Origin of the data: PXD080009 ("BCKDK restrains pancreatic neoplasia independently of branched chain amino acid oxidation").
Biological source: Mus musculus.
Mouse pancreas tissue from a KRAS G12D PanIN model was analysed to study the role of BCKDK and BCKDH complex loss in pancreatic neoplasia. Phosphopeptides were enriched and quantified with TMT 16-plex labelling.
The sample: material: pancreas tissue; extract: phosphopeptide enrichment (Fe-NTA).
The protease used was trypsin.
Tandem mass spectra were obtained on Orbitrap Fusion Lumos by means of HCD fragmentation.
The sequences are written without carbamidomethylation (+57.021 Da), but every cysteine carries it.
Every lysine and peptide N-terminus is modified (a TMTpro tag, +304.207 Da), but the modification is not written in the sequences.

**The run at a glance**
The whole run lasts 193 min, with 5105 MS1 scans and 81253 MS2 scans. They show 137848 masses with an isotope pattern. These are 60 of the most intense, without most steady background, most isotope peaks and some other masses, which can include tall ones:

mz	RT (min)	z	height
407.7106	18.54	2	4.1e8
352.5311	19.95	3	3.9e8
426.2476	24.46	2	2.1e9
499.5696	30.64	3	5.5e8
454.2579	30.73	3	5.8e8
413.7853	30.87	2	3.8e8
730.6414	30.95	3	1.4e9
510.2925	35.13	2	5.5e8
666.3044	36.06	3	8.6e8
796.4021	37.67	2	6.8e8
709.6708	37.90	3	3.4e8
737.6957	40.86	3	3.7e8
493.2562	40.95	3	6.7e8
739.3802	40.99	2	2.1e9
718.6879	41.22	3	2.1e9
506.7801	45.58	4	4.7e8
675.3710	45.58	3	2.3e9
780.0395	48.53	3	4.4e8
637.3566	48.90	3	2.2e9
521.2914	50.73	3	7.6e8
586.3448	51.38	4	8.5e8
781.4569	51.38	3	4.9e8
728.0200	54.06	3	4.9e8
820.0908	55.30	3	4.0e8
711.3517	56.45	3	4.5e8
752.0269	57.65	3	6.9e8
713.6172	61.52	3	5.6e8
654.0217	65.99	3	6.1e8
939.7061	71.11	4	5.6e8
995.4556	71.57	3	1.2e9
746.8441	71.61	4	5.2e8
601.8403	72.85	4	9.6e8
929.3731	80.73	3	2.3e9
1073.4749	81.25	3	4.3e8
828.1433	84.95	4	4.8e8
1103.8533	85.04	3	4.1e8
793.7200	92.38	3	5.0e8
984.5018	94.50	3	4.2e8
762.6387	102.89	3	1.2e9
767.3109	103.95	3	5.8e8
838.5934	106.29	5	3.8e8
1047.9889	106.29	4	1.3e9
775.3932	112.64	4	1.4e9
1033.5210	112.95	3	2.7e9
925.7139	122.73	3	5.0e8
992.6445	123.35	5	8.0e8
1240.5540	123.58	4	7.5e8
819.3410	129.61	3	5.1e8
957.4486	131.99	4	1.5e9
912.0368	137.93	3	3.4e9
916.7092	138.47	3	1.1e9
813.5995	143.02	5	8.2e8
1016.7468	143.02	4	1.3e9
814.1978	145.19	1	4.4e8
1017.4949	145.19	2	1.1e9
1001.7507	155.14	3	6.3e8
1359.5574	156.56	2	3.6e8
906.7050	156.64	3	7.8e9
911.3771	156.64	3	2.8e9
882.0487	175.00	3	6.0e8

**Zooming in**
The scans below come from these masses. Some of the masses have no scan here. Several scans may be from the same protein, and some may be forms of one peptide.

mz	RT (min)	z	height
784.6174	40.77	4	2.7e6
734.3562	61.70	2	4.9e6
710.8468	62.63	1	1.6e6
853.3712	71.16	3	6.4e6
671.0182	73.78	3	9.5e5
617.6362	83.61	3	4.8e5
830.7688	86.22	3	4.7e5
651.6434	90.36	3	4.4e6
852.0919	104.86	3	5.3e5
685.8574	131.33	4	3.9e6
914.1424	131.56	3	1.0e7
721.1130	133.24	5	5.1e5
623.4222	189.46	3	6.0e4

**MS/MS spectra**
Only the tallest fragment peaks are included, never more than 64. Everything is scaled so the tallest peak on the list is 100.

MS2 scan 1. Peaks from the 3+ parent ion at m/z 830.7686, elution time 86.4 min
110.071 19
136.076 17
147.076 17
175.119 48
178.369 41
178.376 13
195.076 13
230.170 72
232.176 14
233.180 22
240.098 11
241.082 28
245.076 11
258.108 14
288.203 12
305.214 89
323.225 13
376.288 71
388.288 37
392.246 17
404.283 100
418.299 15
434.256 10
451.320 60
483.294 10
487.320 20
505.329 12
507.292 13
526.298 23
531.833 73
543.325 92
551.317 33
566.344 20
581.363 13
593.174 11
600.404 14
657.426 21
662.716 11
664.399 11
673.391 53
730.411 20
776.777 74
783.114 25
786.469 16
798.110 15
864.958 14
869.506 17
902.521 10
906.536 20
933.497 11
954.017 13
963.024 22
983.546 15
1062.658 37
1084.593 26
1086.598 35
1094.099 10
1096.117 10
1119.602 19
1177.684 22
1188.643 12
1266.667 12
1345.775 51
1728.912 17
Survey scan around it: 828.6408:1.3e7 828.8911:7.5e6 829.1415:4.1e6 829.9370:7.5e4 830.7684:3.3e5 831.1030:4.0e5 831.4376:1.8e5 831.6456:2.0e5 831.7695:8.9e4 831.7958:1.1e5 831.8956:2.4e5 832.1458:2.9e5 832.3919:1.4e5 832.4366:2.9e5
Best hit: VM(ox)LGET(ph)NPADSKPGTIR (prob. 0.99)
Fragment ions: y1 175.119, y2 288.203, y5 543.325, y7 1062.658, y7++ 531.833, y8 1177.684, y10 1345.775, y10++ 673.391, y11++ 730.411, b1 404.283, b2 551.317, b3 664.399, y5-NH3 526.298, y14-H3PO4 1728.912, y14-H3PO4++ 864.958, b2-CH4SO 487.320, b3-CH4SO 600.404, b4-CH4SO 657.426, b5-CH4SO 786.469, b6-H3PO4 933.497, a1 376.288, parent-H3PO4+++ 798.110, intact tag 305.214

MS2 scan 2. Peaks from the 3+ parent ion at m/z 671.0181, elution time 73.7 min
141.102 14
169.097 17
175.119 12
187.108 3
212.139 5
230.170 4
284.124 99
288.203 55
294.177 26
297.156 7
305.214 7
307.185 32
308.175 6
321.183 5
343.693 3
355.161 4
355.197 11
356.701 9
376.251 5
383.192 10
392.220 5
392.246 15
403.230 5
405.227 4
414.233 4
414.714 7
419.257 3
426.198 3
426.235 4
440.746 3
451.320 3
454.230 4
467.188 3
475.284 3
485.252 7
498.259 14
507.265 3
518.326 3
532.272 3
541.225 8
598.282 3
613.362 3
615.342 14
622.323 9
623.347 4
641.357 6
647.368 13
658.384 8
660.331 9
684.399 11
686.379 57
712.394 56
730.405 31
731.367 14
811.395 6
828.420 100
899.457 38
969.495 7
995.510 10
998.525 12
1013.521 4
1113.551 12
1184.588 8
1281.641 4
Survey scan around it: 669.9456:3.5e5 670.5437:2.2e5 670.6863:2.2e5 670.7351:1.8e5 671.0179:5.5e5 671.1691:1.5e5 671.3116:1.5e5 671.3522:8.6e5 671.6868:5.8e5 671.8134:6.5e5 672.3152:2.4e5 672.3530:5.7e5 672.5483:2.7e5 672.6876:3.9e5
Best hit: STS(-h2o)PAPADVAPAQEDLR (prob. 0.60); or ST(-h2o)SPAPADVAPAQEDLR (prob. 0.30)
Fragment ions, taking the likeliest candidate: y1 175.119, y2 288.203, y3 403.230, y4 532.272, y5 660.331, y6 731.367, y7 828.420, y7++ 414.714, y8 899.457, y9 998.525, y10 1113.551, y11 1184.588, y12 1281.641, b1 392.246, b5 730.405, b8 1013.521, y7-NH3 811.395, b2-H2O 475.284, b4-H2O 641.357, b5-H2O 712.394, b8-H2O 995.510, internal PA-CO 141.102, internal PA 169.097, internal PAD 284.124, internal PAQ 297.156, internal APAD 355.161, internal PADV 383.192, internal PAQE 426.198, internal PADVA 454.230, internal PAQED 541.225, intact tag 305.214

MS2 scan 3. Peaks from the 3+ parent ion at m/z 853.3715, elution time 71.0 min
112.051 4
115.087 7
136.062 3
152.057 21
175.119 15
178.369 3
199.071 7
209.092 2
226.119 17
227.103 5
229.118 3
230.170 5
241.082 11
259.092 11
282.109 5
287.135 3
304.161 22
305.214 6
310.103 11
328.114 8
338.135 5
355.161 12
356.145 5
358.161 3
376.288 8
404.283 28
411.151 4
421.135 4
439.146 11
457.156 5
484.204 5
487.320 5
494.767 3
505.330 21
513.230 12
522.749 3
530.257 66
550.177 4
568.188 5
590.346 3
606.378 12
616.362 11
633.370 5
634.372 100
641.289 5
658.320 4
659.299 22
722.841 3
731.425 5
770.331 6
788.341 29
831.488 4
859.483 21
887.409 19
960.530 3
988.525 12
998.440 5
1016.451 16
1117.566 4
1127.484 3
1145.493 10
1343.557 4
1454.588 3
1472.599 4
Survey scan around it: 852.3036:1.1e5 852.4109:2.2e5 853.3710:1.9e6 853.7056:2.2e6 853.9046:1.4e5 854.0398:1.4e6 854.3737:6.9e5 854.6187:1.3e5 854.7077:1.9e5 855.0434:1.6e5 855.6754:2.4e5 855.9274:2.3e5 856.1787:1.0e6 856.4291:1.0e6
Best hit: VTEPQEES(ph)EEEVEEPEER (prob. 0.99)
Fragment ions: y1 175.119, y2 304.161, y4 530.257, y5 659.299, y6 788.341, y7 887.409, y8 1016.451, y9 1145.493, b1 404.283, b2 505.330, b3 634.372, b4 731.425, b5 859.483, b6 988.525, b7 1117.566, y2-NH3 287.135, y4-NH3 513.230, y5-H2O 641.289, y6-H2O 770.331, y8-H2O 998.440, y9-H2O 1127.484, y11-H3PO4 1343.557, y12-H3PO4 1472.599, b2-H2O 487.320, b3-H2O 616.362, a1 376.288, a3 606.378, a5 831.488, a6 960.530, internal EP-H2O 209.092, internal PQ 226.119, internal EP 227.103, internal EV 229.118, internal EE-H2O 241.082, internal EE 259.092, internal EEP-H2O 338.135, internal EPQ 355.161, internal EEP 356.145, internal EEV 358.161, internal EPQE 484.204, intact tag 305.214

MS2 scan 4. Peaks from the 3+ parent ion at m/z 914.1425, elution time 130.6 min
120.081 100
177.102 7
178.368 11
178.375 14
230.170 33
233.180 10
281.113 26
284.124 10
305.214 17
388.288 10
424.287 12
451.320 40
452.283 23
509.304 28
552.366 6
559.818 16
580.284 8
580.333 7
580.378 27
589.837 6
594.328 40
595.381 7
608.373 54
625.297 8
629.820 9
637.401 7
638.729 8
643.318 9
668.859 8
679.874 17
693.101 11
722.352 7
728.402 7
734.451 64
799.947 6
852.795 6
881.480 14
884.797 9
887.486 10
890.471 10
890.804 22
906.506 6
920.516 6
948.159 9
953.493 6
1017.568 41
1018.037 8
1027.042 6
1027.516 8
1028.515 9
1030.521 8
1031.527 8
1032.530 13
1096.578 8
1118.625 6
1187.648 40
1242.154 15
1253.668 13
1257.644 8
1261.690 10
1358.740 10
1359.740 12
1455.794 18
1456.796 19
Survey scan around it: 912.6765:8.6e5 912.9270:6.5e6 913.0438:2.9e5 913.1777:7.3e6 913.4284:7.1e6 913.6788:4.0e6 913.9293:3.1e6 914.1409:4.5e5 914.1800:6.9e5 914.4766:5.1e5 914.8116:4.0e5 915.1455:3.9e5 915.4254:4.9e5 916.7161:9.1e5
Best hit: FGVPAEGRS(ph)PPPFPGEPWK (prob. 0.99)
Fragment ions: y1 451.320, y2 637.401, y3 734.451, y5 920.516, y6 1017.568, y8 1261.690, y9 1358.740, y9++ 679.874, y10 1455.794, y10++ 728.402, b1 452.283, b2 509.304, b3 608.373, b8 1118.625, b8++ 559.818, b9++ 643.318, y16-H3PO4++ 1018.037, b9-H3PO4 1187.648, b9-H3PO4++ 594.328, b15-H3PO4++ 890.471, a1 424.287, a3 580.378, parent-H3PO4+++ 881.480, internal PGE 284.124, internal PPFPGE 625.297, F immonium 120.081, intact tag 305.214, y9 isotope 1359.740, y10 isotope 1456.796

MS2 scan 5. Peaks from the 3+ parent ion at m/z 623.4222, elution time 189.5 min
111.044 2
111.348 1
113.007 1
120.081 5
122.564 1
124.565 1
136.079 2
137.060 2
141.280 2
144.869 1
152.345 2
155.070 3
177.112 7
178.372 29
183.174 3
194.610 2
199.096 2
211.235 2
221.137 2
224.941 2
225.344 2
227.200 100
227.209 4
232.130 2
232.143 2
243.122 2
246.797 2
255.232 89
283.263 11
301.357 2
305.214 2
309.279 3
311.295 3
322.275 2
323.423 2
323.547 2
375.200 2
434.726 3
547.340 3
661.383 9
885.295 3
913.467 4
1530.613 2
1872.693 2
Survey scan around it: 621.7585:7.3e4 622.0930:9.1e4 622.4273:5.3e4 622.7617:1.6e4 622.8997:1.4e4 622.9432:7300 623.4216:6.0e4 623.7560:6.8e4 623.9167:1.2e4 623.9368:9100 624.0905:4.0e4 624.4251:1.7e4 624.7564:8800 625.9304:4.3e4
Best hit: unknown

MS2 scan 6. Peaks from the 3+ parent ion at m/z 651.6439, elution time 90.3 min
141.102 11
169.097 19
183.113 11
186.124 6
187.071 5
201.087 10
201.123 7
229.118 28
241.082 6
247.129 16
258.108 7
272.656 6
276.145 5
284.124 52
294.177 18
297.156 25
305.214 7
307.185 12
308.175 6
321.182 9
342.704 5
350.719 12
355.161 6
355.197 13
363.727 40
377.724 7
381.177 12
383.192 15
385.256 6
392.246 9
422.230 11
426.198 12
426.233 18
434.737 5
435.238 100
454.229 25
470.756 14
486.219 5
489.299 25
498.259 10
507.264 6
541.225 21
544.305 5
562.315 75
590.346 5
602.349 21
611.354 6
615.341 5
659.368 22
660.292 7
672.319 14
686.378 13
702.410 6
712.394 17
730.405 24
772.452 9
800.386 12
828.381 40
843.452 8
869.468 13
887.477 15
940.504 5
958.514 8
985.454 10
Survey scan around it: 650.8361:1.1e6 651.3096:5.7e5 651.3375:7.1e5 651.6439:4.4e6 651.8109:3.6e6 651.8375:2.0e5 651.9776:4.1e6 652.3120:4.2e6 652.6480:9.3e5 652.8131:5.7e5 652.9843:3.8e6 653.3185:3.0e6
Best hit: STS(ph)PAPADVAPAQEDL (prob. 0.75); or ST(ph)SPAPADVAPAQEDL (prob. 0.15)
Fragment ions, taking the likeliest candidate: y2 247.129, y6 672.319, b1 392.246, b3 660.292, b5 828.381, y2-H2O 229.118, y4-H2O 486.219, b3-H3PO4 562.315, b4-H3PO4 659.368, b5-H3PO4 730.405, a5 800.386, internal PAD 284.124, internal PAQ 297.156, internal APAD 355.161, internal PADV 383.192, internal PAQE 426.198, internal PADVA 454.229, internal PAQED 541.225, intact tag 305.214

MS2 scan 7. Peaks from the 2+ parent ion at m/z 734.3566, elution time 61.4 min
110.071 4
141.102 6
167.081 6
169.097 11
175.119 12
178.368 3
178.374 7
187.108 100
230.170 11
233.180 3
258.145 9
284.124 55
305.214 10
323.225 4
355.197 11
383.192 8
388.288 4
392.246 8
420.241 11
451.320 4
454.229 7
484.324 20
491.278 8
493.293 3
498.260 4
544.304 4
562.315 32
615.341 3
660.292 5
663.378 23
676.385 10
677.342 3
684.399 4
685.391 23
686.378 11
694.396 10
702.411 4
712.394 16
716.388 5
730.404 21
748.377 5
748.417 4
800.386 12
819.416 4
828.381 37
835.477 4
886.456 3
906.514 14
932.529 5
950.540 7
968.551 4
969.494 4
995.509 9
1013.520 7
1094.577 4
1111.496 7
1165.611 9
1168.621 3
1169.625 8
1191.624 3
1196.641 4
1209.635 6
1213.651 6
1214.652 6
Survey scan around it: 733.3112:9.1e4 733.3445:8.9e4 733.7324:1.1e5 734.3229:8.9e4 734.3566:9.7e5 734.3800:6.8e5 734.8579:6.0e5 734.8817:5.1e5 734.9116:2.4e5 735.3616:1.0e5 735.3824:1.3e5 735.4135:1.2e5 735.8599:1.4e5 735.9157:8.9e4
Best hit: STS(ph)PAPADVAPA (prob. 0.98)
Fragment ions: y2 187.108, y3 258.145, b1 392.246, b2 493.293, b3 660.292, b5 828.381, b8 1111.496, y2-H2O 169.097, y5-H2O 454.229, b3-H3PO4 562.315, b5-H3PO4 730.404, b8-H3PO4 1013.520, a5 800.386, internal PAD 284.124, internal PADV 383.192, intact tag 305.214

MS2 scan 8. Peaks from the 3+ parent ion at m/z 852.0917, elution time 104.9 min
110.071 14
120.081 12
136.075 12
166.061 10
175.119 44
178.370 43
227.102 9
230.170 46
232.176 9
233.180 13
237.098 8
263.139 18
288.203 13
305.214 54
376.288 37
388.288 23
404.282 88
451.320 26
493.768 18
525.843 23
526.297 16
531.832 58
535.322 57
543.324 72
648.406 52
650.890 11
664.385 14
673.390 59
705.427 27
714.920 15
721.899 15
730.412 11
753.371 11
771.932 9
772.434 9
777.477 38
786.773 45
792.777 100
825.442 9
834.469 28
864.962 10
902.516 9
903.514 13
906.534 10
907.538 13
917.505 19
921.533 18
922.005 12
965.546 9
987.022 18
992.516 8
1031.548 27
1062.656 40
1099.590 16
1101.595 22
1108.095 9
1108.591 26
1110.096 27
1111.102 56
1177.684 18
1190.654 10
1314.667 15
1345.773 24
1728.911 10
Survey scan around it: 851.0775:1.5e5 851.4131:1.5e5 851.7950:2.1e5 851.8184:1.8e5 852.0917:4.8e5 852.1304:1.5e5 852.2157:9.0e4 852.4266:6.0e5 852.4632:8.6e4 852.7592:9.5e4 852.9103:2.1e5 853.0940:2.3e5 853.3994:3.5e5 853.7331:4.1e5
Against scan 1, this peptide measures about 63.97 Da heavier. The peaks in common include that scan's b1, y1, y2 and y5.
Best hit: VMLGET(ph)NPADS(ph)KPGTIR (prob. 0.99)
Fragment ions: y1 175.119, y2 288.203, y5 543.324, b1 404.282, b2 535.322, b3 648.406, b4 705.427, b5 834.469, y5-NH3 526.297, y10-H3PO4++ 664.385, b6-H3PO4 917.505, b7-H3PO4 1031.548, b10-H3PO4 1314.667, a1 376.288, intact tag 305.214

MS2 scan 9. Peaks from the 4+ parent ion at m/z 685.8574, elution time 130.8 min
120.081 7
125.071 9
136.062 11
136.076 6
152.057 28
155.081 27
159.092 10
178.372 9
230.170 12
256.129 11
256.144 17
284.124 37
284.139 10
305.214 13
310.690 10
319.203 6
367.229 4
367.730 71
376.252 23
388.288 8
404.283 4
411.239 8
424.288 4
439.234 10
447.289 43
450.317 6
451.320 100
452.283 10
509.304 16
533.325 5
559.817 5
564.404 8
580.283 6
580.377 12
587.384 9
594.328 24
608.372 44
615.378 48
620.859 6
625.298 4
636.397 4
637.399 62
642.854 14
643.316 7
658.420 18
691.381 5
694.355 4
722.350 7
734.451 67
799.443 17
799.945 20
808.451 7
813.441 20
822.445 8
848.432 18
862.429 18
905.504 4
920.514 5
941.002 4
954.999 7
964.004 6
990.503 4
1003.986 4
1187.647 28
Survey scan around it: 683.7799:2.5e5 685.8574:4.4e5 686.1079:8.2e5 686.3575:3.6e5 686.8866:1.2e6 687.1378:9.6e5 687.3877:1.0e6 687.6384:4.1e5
The same neutral mass as scan 4, at another charge and at about the same time. The peaks in common include that scan's b2, b3, b8++, b9++, y1, y2, y3 and y5.
Best hit: FGVPAEGRS(ph)PPPFPGEPWK (prob. 0.99)
Fragment ions: y1 451.320, y2 637.399, y2++ 319.203, y3 734.451, y3++ 367.730, y5 920.514, b1 452.283, b2 509.304, b3 608.372, b6 905.504, b8++ 559.817, b9++ 643.316, b13++ 862.429, b16++ 1003.986, y2-NH3++ 310.690, b9-H3PO4 1187.647, b9-H3PO4++ 594.328, b10-H3PO4++ 642.854, b11-H3PO4++ 691.381, b13-H3PO4++ 813.441, b16-H3PO4++ 954.999, a1 424.288, a3 580.377, internal PG 155.081, internal PW-CO 256.144, internal PGE 284.124, internal PW 284.139, internal PPPF 439.234, internal PPFPGE 625.298, F immonium 120.081, W immonium 159.092, intact tag 305.214

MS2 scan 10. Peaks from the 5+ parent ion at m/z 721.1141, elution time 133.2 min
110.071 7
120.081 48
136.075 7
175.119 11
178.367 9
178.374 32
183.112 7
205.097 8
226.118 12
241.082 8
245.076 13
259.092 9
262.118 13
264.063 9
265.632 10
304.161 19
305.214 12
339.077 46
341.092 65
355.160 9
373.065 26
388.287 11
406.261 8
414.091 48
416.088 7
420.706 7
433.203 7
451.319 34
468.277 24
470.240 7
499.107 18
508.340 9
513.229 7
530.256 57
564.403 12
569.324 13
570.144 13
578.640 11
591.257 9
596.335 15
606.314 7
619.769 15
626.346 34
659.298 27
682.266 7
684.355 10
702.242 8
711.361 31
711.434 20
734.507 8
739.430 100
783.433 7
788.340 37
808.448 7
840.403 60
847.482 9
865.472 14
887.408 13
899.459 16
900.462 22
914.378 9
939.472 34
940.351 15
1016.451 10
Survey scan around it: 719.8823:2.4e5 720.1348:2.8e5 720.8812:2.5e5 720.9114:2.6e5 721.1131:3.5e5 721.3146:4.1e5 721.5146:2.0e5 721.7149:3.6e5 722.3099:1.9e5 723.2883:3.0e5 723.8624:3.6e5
Best hit: YQDEVFGGFVTEPQEES(ph)EEEVEEPEER via the M+1 peak (prob. 0.70); or YQDEVFGGFVT(ph)EPQEESEEEVEEPEER via the M+1 peak (prob. 0.30)
Fragment ions, taking the likeliest candidate: y1 175.119, y2 304.161, y3 433.203, y4 530.256, y4++ 265.632, y5 659.298, y6 788.340, y7 887.408, y8 1016.451, b1 468.277, b2 596.335, b3 711.361, b4 840.403, b5 939.472, y4-NH3 513.229, internal FGG 262.118, internal EPQ 355.160, F immonium 120.081, Y immonium 136.075, intact tag 305.214

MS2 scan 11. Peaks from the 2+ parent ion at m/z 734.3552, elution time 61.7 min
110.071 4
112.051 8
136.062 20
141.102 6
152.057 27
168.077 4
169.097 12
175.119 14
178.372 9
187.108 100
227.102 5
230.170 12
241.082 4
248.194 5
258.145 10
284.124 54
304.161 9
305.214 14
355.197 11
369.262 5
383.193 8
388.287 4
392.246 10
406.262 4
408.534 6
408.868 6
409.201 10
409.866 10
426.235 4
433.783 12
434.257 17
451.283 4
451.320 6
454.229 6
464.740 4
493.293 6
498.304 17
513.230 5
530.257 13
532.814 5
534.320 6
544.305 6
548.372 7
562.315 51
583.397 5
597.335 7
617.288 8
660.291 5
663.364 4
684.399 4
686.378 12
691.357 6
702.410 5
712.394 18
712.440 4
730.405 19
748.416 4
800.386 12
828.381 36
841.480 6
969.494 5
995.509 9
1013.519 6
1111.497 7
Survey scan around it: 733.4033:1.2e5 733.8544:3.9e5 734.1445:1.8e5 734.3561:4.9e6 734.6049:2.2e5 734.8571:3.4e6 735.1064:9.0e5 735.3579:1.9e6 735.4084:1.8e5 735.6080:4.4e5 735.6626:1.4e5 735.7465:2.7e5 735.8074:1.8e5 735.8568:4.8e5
The same precursor as scan 7 and at about the same time. Recurring here: scan 7's b1, b2, b3, b5, b8, y2 and y3.
Best hit: STS(ph)PAPADVAPA (prob. 0.99)
Fragment ions: y2 187.108, y3 258.145, b1 392.246, b2 493.293, b3 660.291, b5 828.381, b8 1111.497, y2-H2O 169.097, y5-H2O 454.229, b3-H3PO4 562.315, b5-H3PO4 730.405, b8-H3PO4 1013.519, a5 800.386, internal PAD 284.124, internal PADV 383.193, intact tag 305.214

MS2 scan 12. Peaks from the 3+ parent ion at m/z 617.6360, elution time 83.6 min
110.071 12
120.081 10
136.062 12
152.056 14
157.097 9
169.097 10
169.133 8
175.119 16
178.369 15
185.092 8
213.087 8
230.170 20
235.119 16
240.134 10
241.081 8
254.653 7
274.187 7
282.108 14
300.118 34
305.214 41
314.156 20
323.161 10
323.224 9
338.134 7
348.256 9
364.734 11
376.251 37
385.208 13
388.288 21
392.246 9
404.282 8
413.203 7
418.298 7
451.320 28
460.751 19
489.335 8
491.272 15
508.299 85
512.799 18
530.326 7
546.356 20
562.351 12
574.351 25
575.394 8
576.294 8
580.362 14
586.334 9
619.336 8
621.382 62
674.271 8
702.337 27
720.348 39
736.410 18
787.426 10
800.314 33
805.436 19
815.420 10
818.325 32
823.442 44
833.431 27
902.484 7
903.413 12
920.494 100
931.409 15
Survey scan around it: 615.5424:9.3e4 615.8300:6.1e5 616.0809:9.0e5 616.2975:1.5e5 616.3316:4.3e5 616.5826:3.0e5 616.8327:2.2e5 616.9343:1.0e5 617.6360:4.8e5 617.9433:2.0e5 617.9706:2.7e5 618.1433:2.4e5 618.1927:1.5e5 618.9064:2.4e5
Best hit: SS(ph)DSGLPSDIPHVR (prob. 0.90); or S(ph)SDSGLPSDIPHVR (prob. 0.05)
Fragment ions, taking the likeliest candidate: y1 175.119, y2 274.187, y4 508.299, y4++ 254.653, y5 621.382, y6 736.410, y7 823.442, y8 920.494, y8++ 460.751, b1 392.246, b3 674.271, b5 818.325, b6 931.409, y4-NH3 491.272, y7-H2O 805.436, y8-H2O 902.484, b3-H3PO4 576.294, b5-H3PO4 720.348, b5-H2O 800.314, b6-H3PO4 833.431, a6 903.413, internal PS-CO 157.097, internal PS 185.092, internal PH 235.119, internal PSD-H2O 282.108, internal PSD 300.118, internal LPSD 413.203, H immonium 110.071, intact tag 305.214

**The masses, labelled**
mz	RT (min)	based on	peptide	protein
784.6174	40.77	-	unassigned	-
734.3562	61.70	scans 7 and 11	STS(ph)PAPADVAPA	G3bp1
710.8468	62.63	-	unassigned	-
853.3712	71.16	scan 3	VTEPQEES(ph)EEEVEEPEER	G3bp1
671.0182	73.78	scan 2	STS(-h2o)PAPADVAPAQEDLR (site uncertain)	G3bp1
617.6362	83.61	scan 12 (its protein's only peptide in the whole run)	SS(ph)DSGLPSDIPHVR (site uncertain)	Treml1 (rests on one peptide)
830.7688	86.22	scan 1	VM(ox)LGET(ph)NPADSKPGTIR	Nme2 (or a close relative)
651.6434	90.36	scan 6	STS(ph)PAPADVAPAQEDL (site uncertain)	G3bp1
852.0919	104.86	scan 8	VMLGET(ph)NPADS(ph)KPGTIR	Nme2 (or a close relative)
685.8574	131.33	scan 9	FGVPAEGRS(ph)PPPFPGEPWK	Hspb8
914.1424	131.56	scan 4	FGVPAEGRS(ph)PPPFPGEPWK	Hspb8
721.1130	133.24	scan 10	YQDEVFGGFVTEPQEES(ph)EEEVEEPEER via the M+1 peak (site uncertain)	G3bp1
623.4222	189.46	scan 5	unassigned	-

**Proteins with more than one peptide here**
- Scans 2, 3, 6, 7, 10 and 11: 5 peptides of Ras GTPase-activating protein-binding protein 1 (G3bp1, P97855). These scans cover residues 133-159 and 229-245 of its 465 residues.